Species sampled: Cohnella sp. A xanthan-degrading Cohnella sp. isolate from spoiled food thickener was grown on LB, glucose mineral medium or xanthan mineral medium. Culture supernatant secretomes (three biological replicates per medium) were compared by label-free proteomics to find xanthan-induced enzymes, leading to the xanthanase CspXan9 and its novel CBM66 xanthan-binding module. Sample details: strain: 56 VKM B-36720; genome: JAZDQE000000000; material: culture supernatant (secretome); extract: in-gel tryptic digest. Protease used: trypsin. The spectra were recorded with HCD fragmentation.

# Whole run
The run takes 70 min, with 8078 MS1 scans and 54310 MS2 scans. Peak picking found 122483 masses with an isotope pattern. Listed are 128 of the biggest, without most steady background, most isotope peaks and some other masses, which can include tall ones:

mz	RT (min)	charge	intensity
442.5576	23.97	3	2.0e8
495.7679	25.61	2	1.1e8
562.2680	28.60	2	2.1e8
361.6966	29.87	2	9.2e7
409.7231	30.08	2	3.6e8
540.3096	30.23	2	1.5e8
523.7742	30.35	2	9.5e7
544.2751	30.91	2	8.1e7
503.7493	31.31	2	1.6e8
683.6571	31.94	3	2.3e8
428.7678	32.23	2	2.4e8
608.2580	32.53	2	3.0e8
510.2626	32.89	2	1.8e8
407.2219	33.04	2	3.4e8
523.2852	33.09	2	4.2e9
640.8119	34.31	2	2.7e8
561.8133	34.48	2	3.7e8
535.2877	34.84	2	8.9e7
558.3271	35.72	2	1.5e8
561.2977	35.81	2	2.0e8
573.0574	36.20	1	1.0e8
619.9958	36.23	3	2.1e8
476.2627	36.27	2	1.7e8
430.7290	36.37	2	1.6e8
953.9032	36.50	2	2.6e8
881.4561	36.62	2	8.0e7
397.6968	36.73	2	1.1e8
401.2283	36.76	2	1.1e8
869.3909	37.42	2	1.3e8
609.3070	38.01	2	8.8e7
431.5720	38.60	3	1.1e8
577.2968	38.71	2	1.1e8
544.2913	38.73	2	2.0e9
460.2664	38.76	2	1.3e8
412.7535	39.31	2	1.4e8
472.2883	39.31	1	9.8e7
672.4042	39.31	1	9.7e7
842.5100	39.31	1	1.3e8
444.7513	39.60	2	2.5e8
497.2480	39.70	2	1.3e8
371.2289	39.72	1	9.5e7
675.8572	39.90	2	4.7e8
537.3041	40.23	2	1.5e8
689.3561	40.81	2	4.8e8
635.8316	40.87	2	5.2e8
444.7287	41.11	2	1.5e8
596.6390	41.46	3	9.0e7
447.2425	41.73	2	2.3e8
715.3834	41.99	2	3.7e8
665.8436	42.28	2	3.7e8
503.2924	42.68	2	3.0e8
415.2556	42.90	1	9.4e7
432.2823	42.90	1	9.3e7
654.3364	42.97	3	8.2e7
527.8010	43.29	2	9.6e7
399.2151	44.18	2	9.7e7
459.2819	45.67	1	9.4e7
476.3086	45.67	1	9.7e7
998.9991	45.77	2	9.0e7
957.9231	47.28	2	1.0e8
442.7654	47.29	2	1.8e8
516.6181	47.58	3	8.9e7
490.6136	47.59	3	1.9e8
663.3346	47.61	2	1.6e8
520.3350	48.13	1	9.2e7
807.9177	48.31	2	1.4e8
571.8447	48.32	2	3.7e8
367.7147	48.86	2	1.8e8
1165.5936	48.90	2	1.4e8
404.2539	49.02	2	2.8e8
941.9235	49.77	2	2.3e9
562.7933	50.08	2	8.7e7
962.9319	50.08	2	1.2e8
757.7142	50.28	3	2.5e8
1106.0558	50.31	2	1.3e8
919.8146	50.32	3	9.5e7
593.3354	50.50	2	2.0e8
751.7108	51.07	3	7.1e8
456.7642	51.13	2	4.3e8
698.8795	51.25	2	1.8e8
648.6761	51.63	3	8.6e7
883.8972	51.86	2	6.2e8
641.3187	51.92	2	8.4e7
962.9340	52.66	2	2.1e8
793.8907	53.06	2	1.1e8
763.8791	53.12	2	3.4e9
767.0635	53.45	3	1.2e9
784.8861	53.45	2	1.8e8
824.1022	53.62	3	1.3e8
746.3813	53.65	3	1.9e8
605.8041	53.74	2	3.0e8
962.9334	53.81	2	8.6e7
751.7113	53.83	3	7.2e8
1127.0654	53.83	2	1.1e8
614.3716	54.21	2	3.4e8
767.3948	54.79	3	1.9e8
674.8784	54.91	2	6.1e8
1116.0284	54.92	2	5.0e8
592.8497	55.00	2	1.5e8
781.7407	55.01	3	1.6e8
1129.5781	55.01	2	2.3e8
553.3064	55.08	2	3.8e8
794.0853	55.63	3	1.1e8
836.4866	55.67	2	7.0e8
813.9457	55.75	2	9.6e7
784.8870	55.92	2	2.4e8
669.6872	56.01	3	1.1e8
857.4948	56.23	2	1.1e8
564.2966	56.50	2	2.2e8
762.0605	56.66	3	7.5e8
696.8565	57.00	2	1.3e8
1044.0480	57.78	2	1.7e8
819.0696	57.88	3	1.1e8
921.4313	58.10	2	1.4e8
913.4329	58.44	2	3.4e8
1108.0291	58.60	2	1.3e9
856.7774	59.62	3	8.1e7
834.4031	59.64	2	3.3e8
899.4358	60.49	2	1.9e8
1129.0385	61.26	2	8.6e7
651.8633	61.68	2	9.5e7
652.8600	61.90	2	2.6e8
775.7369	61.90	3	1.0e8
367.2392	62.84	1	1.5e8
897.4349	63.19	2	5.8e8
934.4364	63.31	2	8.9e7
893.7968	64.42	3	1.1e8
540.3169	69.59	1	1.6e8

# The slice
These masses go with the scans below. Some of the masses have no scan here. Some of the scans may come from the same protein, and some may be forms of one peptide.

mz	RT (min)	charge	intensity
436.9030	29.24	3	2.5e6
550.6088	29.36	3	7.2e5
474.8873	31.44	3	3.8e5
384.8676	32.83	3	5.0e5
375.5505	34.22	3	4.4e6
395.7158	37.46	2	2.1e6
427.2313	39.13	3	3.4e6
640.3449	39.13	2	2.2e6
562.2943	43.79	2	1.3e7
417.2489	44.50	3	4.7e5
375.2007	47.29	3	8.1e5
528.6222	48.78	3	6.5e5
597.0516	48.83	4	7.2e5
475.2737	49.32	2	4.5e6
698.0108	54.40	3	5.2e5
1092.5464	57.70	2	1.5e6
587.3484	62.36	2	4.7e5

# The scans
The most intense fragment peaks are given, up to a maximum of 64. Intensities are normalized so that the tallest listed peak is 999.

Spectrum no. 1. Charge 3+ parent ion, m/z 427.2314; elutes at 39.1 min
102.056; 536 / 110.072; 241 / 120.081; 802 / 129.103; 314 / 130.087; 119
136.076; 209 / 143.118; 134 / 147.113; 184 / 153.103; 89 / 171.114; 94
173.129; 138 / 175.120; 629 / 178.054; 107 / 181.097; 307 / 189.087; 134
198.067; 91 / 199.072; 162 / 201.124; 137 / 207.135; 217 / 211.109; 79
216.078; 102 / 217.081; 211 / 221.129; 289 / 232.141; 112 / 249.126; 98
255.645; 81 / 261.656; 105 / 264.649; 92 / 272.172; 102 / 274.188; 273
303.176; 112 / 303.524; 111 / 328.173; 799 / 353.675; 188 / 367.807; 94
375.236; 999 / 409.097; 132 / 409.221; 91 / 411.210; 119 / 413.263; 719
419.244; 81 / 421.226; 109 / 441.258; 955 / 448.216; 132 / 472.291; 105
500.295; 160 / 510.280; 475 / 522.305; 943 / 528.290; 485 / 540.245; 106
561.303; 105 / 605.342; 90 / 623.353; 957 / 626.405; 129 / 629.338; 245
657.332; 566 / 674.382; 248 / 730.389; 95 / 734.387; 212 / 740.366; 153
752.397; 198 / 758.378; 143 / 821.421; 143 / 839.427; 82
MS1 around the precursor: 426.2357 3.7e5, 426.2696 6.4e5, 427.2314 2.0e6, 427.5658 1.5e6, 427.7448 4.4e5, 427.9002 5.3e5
Peak labels:
Imm-E 102.056
Imm-F 120.081
internal GI-CO 143.118
internal GI 171.114
internal IS-CO 173.129
y1 175.120
internal SE-CO 189.087
internal SE-H2O 199.072
internal IS 201.124
internal SE 217.081
internal TF-CO 221.129
internal TF 249.126
b6-H2O++ 255.645
y4++ 261.656
b6++ 264.649
y2 274.188
y5-H2O++ 303.176
b4 328.173
y3 375.236
y7-H2O++ 411.210
a5 413.263
precursor-H2O+++ 421.226
b5 441.258
a6 500.295
b6-H2O 510.280
y4 522.305
b6 528.290
y5-H2O 605.342
y5 623.353
a7 629.338
b7 657.332
a8 730.389
y6-H2O 734.387
b8-H2O 740.366
y6 752.397
b8 758.378
y7-H2O 821.421
y7 839.427
Putative peptide: RGGGISETFTVR
Certainty: 0.99
From: Large ribosomal subunit protein bL19 (rplS, A0ABT6THC1, Cohnella hashimotonis)

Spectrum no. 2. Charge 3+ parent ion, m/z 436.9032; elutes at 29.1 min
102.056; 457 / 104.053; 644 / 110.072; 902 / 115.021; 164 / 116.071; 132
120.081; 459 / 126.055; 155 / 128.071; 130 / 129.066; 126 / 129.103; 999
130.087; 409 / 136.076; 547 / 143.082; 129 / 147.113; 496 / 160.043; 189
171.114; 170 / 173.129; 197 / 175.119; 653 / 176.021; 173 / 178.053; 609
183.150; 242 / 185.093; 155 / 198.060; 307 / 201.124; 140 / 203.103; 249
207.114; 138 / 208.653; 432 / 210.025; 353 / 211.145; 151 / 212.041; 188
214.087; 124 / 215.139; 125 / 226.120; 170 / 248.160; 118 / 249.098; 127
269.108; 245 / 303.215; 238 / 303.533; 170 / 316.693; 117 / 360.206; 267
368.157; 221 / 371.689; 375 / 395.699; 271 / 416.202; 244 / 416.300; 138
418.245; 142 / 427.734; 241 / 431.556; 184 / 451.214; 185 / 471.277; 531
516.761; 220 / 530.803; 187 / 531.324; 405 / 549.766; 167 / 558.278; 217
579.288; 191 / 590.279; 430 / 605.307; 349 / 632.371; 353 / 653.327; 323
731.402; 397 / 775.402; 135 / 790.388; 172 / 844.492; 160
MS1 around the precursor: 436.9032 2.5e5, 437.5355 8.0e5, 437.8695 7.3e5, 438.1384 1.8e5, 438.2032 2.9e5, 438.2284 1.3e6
Peak labels:
Imm-E 102.056
Imm-H 110.072
y1 175.119
a2 203.103
y3++ 208.653
y2 303.215
y9+++ 360.206
b3 368.157
y3 416.300
y8++ 471.277
y9-H2O++ 530.803
y4 531.324
y6 731.402
y7 844.492
Putative peptide: TEHPLAEDLKR
Certainty: 0.99
From: CTP synthase (pyrG, A0ABT6TRC5, Cohnella hashimotonis)

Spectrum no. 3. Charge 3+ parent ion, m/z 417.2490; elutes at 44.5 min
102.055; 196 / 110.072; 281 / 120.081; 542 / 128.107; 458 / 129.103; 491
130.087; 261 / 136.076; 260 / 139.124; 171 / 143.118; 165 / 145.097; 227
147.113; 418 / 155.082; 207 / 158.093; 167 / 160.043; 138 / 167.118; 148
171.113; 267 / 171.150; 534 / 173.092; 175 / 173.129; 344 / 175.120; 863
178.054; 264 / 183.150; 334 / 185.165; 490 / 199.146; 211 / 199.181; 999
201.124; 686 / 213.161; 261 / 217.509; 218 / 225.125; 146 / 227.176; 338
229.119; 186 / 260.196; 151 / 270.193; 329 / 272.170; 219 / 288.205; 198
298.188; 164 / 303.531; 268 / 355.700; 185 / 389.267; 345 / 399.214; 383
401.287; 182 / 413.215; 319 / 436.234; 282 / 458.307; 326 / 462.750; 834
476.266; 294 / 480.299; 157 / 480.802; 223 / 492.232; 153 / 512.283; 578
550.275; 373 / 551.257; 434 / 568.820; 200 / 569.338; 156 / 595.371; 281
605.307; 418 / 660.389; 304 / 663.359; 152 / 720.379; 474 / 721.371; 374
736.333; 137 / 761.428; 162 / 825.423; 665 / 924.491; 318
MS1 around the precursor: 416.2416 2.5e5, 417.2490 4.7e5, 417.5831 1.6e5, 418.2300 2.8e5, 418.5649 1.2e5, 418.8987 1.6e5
Peak labels:
Imm-H 110.072
y1-NH3 158.093
y1 175.120
a2 199.181
b2 227.176
y5++ 298.188
y6++ 355.700
y7++ 413.215
y4 458.307
y8++ 462.750
y9++ 512.283
y10++ 568.820
y5 595.371
y7 825.423
y8 924.491
Putative peptide: ILVVDDHAIVR
Certainty: 0.99
From: Response regulator transcription factor (KB449_04010, A0ABT6TCR6, Cohnella hashimotonis)

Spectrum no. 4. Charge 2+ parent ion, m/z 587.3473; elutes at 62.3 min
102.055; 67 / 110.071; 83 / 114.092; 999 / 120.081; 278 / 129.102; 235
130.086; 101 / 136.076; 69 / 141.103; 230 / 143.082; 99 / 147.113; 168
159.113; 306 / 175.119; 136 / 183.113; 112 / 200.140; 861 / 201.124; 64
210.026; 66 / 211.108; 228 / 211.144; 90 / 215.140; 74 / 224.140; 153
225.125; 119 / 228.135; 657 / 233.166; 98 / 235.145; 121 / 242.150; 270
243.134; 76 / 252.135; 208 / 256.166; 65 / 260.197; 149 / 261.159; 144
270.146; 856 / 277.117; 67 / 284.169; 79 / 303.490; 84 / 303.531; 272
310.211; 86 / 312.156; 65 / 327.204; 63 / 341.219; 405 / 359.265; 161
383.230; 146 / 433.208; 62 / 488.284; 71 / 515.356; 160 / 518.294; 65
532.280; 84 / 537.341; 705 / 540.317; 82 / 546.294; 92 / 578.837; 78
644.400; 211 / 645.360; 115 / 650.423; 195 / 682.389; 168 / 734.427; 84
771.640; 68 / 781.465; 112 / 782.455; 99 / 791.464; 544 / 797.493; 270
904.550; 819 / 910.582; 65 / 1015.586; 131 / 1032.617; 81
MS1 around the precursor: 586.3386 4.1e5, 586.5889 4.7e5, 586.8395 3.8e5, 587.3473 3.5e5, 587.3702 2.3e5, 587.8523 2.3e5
Peak labels:
Imm-E 102.055
a1 114.092
Imm-F 120.081
y1-H2O 129.102
y1-NH3 130.086
y1 147.113
internal LF-CO 233.166
a2 242.150
b2-H2O 252.135
internal GVV 256.166
y2 260.197
internal LF 261.159
b2 270.146
internal FE 277.117
y3 359.265
b3 383.230
internal FEGV 433.208
y5 515.356
precursor-NH3++ 578.837
y6 644.400
y7 791.464
y8 904.550
y9-NH3 1015.586
y9 1032.617
Putative peptide: [Acetyl]-VQLFEGVVIK
Certainty: 0.85
From: Large ribosomal subunit protein bL19 (rplS, A0ABT6THC1, Cohnella hashimotonis)

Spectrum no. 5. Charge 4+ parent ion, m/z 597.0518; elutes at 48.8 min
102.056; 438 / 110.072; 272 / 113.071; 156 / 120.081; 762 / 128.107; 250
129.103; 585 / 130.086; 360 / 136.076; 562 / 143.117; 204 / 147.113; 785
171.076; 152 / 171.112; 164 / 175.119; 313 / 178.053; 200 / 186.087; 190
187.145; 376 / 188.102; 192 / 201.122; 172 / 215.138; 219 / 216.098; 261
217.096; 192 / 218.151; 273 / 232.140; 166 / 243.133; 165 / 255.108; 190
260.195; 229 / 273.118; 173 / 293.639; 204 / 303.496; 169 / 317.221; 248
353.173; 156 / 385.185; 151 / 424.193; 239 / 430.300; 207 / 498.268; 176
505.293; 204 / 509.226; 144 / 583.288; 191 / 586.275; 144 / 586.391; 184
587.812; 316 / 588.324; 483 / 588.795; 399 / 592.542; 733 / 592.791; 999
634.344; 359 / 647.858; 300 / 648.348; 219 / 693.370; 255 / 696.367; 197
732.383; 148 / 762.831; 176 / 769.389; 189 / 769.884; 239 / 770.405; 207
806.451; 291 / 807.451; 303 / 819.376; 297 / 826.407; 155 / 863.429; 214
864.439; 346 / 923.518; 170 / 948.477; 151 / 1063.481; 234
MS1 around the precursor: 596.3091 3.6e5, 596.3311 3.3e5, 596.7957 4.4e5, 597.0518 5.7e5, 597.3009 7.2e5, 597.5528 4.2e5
Peak labels:
Imm-E 102.056
Imm-H 110.072
Imm-F 120.081
y1-H2O 129.103
y1-NH3 130.086
Imm-Y 136.076
y1 147.113
y4-NH3++ 201.122
y2 260.195
b4++ 293.639
y3 317.221
b6++ 424.193
y5 505.293
b4 586.275
precursor-NH3++++ 592.542
precursor-NH3++++ isotope 592.791
y6 634.344
y11++ 647.858
b11++ 762.831
y13++ 769.389
y13++ isotope 769.884
b12++ 819.376
y14++ 826.407
Putative peptide: HRYEFNNEYRDLIESTGLK via the M+1 peak
Certainty: 0.99
From: CTP synthase (pyrG, A0ABT6TRC5, Cohnella hashimotonis)

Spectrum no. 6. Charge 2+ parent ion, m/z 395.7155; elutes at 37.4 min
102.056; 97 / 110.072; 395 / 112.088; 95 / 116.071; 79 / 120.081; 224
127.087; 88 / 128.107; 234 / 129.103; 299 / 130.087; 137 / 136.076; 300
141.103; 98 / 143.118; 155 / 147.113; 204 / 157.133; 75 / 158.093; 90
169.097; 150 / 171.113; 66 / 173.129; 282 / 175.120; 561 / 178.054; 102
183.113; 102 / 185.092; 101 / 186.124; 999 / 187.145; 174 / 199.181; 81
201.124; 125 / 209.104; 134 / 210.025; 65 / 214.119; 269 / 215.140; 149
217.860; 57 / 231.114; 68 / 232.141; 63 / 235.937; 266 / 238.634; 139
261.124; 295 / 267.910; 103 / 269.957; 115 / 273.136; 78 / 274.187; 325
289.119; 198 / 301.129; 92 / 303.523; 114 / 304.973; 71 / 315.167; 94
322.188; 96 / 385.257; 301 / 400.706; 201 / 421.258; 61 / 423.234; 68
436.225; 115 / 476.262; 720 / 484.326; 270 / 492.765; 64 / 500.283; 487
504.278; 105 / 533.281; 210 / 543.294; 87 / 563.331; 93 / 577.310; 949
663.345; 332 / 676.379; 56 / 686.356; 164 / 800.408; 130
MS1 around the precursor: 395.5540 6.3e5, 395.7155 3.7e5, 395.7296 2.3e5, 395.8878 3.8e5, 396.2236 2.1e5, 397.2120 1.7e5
Peak labels:
Imm-R-NH3 112.088
Imm-F 120.081
y1-NH3 158.093
y1 175.120
a2 186.124
b2 214.119
y2 232.141
y4++ 238.634
b3 315.167
y4 476.262
y5 577.310
y6 676.379
Putative peptide: NVTPFGR
Certainty: 0.95
From: Phage holin family protein (KB449_06625, A0ABT6TD73, Cohnella hashimotonis)

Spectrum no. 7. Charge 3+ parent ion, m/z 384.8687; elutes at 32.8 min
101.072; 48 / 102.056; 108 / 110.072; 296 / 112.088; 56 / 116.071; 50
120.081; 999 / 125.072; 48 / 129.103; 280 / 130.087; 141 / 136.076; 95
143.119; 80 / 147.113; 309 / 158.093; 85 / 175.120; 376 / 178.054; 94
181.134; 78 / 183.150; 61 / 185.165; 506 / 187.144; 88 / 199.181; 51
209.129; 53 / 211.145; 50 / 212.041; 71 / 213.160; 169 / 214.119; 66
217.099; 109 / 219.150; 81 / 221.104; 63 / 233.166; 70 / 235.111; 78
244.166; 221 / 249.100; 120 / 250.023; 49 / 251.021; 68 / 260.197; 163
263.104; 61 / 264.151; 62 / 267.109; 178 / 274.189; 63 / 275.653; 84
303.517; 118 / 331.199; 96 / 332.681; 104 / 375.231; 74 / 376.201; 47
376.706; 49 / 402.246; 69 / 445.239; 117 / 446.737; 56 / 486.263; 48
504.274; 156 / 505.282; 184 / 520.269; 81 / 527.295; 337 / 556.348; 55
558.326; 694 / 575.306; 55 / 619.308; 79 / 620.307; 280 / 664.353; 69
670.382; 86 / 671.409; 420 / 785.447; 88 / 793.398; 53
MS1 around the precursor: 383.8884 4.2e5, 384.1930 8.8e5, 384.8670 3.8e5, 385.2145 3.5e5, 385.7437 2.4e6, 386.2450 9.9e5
Relative to scan 2, the neutral mass is about 156.10 Da lighter. Shifted by that mass: that scan's y2 to 147.113 (y1 here), y3 to 260.197 (y2 here), y6 to 575.306 (y5 here).
Peak labels:
Imm-E 102.056
Imm-H 110.072
y1-H2O 129.103
y1-NH3 130.087
y1 147.113
y2 260.197
y4-H2O 486.263
y4 504.274
y5 575.306
y6-H2O 670.382
y7 785.447
Putative peptide: TEHPLAEDLK
Certainty: 0.90
From: CTP synthase (pyrG, A0ABT6TRC5, Cohnella hashimotonis)

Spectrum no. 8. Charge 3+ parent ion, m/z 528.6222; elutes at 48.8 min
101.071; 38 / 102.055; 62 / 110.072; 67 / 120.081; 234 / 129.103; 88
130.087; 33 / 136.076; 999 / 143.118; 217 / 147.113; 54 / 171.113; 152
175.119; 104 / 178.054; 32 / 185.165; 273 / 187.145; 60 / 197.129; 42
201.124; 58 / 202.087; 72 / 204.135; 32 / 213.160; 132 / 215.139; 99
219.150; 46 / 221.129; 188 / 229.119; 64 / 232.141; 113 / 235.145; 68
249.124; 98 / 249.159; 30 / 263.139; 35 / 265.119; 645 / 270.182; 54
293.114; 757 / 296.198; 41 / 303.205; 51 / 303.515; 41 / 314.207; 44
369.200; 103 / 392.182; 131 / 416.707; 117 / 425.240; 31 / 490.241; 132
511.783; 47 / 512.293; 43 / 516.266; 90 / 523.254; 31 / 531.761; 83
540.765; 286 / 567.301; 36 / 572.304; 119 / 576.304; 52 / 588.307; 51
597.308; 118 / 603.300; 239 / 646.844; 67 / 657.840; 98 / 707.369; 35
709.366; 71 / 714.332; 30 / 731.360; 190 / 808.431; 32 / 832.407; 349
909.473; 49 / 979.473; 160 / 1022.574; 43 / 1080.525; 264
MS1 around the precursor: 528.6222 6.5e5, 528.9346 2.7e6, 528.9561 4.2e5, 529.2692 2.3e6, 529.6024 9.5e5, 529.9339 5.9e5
Peak labels:
Imm-E 102.055
Imm-H 110.072
y1-H2O 129.103
y1-NH3 130.087
Imm-Y 136.076
a2 143.118
y1 147.113
b2 171.113
y2 204.135
b3 270.182
internal LTV-H2O 296.198
y3 303.205
internal LTV 314.207
y10++ 511.783
y11-H2O++ 567.301
y6 572.304
y11++ 576.304
y12++ 657.840
y13++ 707.369
y7 709.366
y8 808.431
y9 909.473
y10 1022.574
Putative peptide: GLVYELTVHPGDVGK
Certainty: 0.99
From: RNA-binding protein KhpA (khpA, A0ABT6TI33, Cohnella hashimotonis)
Further peaks fit a co-eluting peptide: YEVITFTQSFHGR (3+, m/z 528.93): y1 175.119, y2 232.141, b2 293.114, y3 369.200, b3 392.182, y4 516.266, y5 603.300, y6 731.360, y7 832.407, y8 979.473, y9 1080.525

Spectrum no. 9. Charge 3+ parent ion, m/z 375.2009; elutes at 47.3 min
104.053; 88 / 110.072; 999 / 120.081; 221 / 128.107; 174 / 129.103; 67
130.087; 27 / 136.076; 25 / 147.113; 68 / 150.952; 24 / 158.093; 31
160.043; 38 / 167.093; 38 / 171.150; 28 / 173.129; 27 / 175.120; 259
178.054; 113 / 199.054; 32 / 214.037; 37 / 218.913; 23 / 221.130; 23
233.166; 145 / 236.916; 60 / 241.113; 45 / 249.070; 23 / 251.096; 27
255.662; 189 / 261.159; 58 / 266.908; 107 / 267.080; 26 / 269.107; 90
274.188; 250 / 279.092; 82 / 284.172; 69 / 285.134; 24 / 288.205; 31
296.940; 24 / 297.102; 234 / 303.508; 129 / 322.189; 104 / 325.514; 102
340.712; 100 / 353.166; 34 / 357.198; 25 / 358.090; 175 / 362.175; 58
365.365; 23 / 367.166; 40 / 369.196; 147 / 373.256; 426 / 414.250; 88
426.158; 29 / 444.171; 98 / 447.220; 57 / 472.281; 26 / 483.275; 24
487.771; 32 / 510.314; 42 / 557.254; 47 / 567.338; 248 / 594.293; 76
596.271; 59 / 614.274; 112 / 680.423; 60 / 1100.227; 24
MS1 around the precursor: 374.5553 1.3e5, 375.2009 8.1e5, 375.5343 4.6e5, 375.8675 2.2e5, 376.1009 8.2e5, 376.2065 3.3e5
Peak labels:
Imm-M 104.053
Imm-H 110.072
Imm-F 120.081
y1-NH3 158.093
b1 160.043
y1 175.120
internal FL-CO 233.166
y4++ 255.662
internal FL 261.159
a2 269.107
y2 274.188
b2-H2O 279.092
y5++ 284.172
internal HF 285.134
b2 297.102
y8+++ 322.189
y6++ 340.712
b6-H2O++ 367.166
precursor-H2O+++ 369.196
y3 373.256
y7++ 414.250
b3-H2O 426.158
b3 444.171
y4 510.314
b4 557.254
y5 567.338
b5-H2O 596.271
b5 614.274
y6 680.423
Putative peptide: [Formyl]-MHFLGHVVR
Certainty: 0.85
From: Phage holin family protein (KB449_06625, A0ABT6TD73, Cohnella hashimotonis)

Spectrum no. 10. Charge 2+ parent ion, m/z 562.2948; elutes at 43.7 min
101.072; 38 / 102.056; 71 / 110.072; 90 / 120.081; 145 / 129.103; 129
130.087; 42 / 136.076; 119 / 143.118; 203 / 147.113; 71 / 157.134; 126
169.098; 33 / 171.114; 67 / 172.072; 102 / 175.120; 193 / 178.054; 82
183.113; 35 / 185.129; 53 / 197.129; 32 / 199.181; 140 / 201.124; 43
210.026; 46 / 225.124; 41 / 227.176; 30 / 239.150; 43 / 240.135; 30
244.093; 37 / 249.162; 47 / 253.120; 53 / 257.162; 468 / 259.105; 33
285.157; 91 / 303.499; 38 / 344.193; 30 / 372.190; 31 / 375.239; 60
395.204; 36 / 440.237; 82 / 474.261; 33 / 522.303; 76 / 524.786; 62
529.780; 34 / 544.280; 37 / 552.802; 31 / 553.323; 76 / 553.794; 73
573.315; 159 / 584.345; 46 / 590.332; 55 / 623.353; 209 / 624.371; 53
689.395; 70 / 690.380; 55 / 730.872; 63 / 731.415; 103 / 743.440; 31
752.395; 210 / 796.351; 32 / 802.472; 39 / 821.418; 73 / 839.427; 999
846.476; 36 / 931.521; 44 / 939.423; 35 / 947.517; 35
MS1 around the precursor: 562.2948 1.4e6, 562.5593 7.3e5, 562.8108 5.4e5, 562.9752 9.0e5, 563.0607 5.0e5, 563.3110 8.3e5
Against scan 1, the neutral mass is about 156.10 Da lighter. Recurring here: scan 1's y1, y3, y4, y5, y6 and y7. Moved by the same mass: scan 1's b4 to 172.072 (b3 here), b5 to 285.157 (b4 here), b6 to 372.190 (b5 here).
Peak labels:
Imm-E 102.056
Imm-F 120.081
internal GI-CO 143.118
internal GI 171.114
b3 172.072
y1 175.120
internal IS-H2O 183.113
internal IS 201.124
y2-NH3 257.162
b4 285.157
a5 344.193
b5 372.190
y3 375.239
y4 522.303
y5 623.353
y6 752.395
y7-H2O 821.418
y7 839.427
Putative peptide: GGGISETFTVR
Certainty: 0.99
From: Large ribosomal subunit protein bL19 (rplS, A0ABT6THC1, Cohnella hashimotonis)

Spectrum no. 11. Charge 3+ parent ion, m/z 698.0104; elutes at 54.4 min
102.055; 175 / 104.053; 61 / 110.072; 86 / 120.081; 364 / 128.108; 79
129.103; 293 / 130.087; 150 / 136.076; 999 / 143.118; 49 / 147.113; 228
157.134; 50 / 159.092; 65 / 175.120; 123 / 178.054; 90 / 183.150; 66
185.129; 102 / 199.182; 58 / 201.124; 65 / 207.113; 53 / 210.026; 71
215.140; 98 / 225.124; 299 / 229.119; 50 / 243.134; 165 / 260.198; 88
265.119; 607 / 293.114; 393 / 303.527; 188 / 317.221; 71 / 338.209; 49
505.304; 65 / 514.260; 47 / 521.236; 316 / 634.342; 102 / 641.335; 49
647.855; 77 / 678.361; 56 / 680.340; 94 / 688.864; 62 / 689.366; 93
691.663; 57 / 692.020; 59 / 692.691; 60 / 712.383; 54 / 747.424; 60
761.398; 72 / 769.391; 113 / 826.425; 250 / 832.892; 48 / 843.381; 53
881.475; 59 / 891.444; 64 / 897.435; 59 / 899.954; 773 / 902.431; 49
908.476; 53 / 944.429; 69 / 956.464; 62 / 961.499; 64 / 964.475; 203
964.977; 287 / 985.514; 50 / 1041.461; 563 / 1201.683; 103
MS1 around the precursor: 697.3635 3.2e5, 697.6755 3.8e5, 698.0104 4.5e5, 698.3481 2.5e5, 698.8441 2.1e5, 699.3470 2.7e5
Peak labels:
Imm-E 102.055
Imm-F 120.081
y1-H2O 129.103
y1-NH3 130.087
Imm-Y 136.076
y1 147.113
y4-NH3++ 201.124
internal IE-CO 215.140
internal IE-H2O 225.124
internal DL 229.119
internal IE 243.134
y2 260.198
a2 265.119
b2 293.114
y3 317.221
y5 505.304
y6 634.342
y11++ 647.855
precursor-H2O+++ 691.663
y12++ 712.383
y7 747.424
y13++ 769.391
y14++ 826.425
y15-NH3++ 891.444
y15++ 899.954
y16++ 964.475
y16++ isotope 964.977
Putative peptide: YEFNNEYRDLIESTGLK via the M+1 peak
Certainty: 0.99
From: CTP synthase (pyrG, A0ABT6TRC5, Cohnella hashimotonis)

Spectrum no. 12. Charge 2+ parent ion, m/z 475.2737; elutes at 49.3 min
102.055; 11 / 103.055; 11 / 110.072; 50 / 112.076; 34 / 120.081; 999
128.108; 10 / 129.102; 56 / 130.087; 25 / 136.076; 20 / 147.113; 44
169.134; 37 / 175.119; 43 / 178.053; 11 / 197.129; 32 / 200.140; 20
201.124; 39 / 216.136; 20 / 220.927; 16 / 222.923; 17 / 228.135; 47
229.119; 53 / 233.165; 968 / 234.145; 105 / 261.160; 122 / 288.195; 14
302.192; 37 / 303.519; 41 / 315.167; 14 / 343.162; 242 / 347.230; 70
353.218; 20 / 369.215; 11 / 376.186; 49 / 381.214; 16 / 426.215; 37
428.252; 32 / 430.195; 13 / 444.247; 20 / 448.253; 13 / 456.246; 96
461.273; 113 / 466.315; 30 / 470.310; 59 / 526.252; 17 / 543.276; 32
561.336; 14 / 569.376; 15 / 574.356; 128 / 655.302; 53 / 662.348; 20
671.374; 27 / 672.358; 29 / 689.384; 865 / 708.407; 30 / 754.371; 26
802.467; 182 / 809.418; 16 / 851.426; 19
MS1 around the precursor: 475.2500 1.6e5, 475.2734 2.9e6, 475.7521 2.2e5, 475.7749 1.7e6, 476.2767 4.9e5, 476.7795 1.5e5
Peak labels:
Imm-F 120.081
y1-H2O 129.102
y1-NH3 130.087
y1 147.113
internal IN-CO 200.140
internal LS 201.124
y2-H2O 216.136
internal IN 228.135
internal ID 229.119
a2 233.165
y2 234.145
b2 261.160
internal NLS 315.167
internal DIN 343.162
y3 347.230
b3 376.186
internal INLS 428.252
y4-NH3 444.247
internal IDIN 456.246
y4 461.273
y5 574.356
y6-H2O 671.374
y6-NH3 672.358
y6 689.384
y7 802.467
Putative peptide: FIDINLSK
Certainty: 0.99
From: CTP synthase (pyrG, A0ABT6TRC5, Cohnella hashimotonis)

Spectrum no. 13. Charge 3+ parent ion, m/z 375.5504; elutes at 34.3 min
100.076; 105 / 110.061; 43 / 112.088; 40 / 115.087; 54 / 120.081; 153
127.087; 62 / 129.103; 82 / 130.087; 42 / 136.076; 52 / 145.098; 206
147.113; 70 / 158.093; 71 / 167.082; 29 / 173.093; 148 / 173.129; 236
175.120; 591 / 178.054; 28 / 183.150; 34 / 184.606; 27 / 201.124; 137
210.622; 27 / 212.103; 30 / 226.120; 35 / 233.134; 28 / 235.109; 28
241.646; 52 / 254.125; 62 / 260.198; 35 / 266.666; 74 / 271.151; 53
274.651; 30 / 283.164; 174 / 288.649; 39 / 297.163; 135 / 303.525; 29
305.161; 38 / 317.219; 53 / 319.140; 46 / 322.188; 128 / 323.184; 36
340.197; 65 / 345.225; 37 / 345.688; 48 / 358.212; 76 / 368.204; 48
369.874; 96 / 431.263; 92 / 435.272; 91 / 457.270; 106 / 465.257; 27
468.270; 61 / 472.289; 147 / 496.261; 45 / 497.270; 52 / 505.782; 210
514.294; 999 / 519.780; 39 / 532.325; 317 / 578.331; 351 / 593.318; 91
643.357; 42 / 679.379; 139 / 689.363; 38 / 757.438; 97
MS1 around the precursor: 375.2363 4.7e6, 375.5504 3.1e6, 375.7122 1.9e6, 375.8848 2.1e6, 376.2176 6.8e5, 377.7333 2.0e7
Peak labels:
Imm-R-NH3 112.088
Imm-F 120.081
y1-NH3 158.093
y1 175.120
b3++ 184.606
b2 212.103
internal PQ 226.120
b4++ 233.134
y4++ 266.666
internal NR 271.151
b5-NH3++ 288.649
b5++ 297.163
y2-NH3 305.161
y2 322.188
b6++ 345.688
internal PLF 358.212
b3 368.204
precursor-NH3+++ 369.874
y3 435.272
y7++ 457.270
b4 465.257
internal NRPQ 496.261
y8-NH3++ 505.782
y8++ 514.294
y4 532.325
b5 593.318
y5-NH3 643.357
y6 757.438
Putative peptide: PNRPQPLFR
Certainty: 0.99
From: CTP synthase (pyrG, A0ABT6TRC5, Cohnella hashimotonis)

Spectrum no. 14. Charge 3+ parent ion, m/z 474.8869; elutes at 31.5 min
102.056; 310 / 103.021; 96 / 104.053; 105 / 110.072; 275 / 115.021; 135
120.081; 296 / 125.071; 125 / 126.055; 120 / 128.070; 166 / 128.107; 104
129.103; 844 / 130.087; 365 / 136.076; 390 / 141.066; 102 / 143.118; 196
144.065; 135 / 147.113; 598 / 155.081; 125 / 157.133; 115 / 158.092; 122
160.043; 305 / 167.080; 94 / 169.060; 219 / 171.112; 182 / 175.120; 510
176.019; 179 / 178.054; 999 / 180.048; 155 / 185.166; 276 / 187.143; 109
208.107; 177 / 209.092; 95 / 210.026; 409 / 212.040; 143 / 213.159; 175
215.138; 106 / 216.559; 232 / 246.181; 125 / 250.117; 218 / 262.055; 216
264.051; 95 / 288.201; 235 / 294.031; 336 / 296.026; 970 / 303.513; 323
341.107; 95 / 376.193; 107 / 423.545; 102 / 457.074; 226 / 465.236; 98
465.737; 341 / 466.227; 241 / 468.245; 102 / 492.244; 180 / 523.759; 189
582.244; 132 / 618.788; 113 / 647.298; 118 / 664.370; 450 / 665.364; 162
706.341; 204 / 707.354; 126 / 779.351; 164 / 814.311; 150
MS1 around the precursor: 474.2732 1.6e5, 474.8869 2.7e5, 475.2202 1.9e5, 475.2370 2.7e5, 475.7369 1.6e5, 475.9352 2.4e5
Peak labels:
a1 102.056
Imm-M 104.053
y1-H2O 129.103
y1-NH3 130.087
y1 147.113
b2-H2O 169.060
y2 246.181
b4-H2O 341.107
y8++ 468.245
y4 492.244
y9-H2O++ 523.759
y11++ 618.788
y12++ 647.298
y6 706.341
b8-H2O 814.311
Putative peptide: EGGDETKDVDMVK
Certainty: 0.98
From: Dps family protein (KB449_35375, A0ABT6TTU6, Cohnella hashimotonis)

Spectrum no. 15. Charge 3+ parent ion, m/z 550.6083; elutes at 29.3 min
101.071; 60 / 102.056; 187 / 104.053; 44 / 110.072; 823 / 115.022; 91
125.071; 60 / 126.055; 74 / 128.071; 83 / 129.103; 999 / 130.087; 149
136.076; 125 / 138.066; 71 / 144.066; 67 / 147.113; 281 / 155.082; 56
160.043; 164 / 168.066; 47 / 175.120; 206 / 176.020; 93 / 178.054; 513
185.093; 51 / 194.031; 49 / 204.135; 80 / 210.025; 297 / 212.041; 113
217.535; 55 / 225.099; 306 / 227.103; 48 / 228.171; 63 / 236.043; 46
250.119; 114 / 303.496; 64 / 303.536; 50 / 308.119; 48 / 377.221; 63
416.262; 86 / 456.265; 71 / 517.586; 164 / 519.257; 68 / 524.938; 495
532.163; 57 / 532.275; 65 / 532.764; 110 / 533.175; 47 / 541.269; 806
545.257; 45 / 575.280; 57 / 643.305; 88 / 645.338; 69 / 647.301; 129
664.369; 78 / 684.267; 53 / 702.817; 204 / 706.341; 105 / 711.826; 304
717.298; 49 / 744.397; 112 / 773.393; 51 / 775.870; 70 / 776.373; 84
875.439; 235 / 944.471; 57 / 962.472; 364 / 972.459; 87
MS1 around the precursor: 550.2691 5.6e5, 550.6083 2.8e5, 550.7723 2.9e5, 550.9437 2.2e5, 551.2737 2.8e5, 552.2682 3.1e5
Compared with scan 14, the neutral mass is about 227.16 Da heavier. Shared peaks include scan 14's y1, y6 and y12++.
Peak labels:
Imm-E 102.056
Imm-M 104.053
y1-H2O 129.103
y1-NH3 130.087
y1 147.113
b2 228.171
y3 377.221
y14+++ 517.586
y9++ 532.764
y12++ 647.301
b13++ 702.817
y6 706.341
y13++ 711.826
y14++ 775.870
y14++ isotope 776.373
b9 944.471
Putative peptide: VKEGGDETKDVDMVK
Certainty: 0.99
From: Dps family protein (KB449_35375, A0ABT6TTU6, Cohnella hashimotonis)

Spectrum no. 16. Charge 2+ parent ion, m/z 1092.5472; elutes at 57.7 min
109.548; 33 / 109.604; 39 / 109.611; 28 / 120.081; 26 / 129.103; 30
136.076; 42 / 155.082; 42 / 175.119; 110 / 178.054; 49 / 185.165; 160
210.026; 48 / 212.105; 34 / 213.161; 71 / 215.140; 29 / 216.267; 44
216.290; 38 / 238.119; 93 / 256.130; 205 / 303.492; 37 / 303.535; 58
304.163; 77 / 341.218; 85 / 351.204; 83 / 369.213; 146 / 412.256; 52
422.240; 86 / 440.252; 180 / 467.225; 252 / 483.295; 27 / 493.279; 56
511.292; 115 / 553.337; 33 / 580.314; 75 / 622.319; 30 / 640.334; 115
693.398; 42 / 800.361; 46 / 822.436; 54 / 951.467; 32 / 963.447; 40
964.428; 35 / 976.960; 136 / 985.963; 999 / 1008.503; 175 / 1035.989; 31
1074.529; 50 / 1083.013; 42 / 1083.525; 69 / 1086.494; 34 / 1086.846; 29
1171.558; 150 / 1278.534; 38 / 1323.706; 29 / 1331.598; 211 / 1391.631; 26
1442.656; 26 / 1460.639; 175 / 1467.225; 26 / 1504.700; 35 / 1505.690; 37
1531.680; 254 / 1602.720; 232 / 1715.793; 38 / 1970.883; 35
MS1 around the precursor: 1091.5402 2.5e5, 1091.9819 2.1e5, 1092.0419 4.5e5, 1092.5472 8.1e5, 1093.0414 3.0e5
Peak labels:
Imm-Y 136.076
internal PG 155.082
y1 175.119
a2 185.165
b2 213.161
internal TL 215.140
internal PGT-H2O 238.119
internal PGT 256.130
y2 304.163
internal PGTL 369.213
internal PGTLA 440.252
y3 467.225
internal PGTLAA 511.292
y4 580.314
y5 693.398
y6 822.436
y17-H2O++ 976.960
y17++ 985.963
y8 1008.503
precursor-NH3++ 1083.525
y9 1171.558
y10 1331.598
y11 1460.639
y12 1531.680
y13 1602.720
y14 1715.793
Putative peptide: IVPGTLAAEC[Carbamidomethyl]YGEELIYER via the M+1 peak
Certainty: 0.99
From: CTP synthase (pyrG, A0ABT6TRC5, Cohnella hashimotonis)

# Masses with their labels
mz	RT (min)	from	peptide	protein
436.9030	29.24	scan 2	TEHPLAEDLKR	pyrG
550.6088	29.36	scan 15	VKEGGDETKDVDMVK	Dps family protein (A0ABT6TTU6)
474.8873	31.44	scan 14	EGGDETKDVDMVK	Dps family protein (A0ABT6TTU6)
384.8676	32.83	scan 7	TEHPLAEDLK	pyrG
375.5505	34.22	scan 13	PNRPQPLFR	pyrG
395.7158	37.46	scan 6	NVTPFGR	Phage holin family protein (A0ABT6TD73)
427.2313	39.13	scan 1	RGGGISETFTVR	rplS
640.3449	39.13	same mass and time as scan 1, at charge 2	RGGGISETFTVR	rplS
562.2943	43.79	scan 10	GGGISETFTVR	rplS
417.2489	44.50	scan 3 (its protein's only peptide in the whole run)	ILVVDDHAIVR	Response regulator transcription factor (A0ABT6TCR6) (rests on one peptide)
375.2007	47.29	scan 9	[Formyl]-MHFLGHVVR	Phage holin family protein (A0ABT6TD73)
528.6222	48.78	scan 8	GLVYELTVHPGDVGK	khpA
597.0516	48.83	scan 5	HRYEFNNEYRDLIESTGLK via the M+1 peak	pyrG
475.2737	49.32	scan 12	FIDINLSK	pyrG
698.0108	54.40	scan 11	YEFNNEYRDLIESTGLK via the M+1 peak	pyrG
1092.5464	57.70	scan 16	IVPGTLAAEC[Carbamidomethyl]YGEELIYER via the M+1 peak	pyrG
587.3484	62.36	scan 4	[Acetyl]-VQLFEGVVIK	rplS

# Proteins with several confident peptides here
- Scans 1, 4 and 10: 3 peptides of Large ribosomal subunit protein bL19 (rplS, A0ABT6THC1, Cohnella hashimotonis). These scans cover residues 39-48 and 50-61 of its 113 residues.
- Scans 2, 5, 7, 11, 12, 13 and 16: 7 peptides of CTP synthase (pyrG, A0ABT6TRC5, Cohnella hashimotonis). These scans cover residues 78-85, 213-223, 441-459, 462-480 and 515-523 of its 535 residues.
- Scans 6 and 9: 2 peptides of Phage holin family protein (KB449_06625, A0ABT6TD73, Cohnella hashimotonis). These scans cover residues 1-9 and 56-62 of its 118 residues.
- Scans 14 and 15: 2 peptides of Dps family protein (KB449_35375, A0ABT6TTU6, Cohnella hashimotonis). These scans cover residues 79-93 of its 153 residues.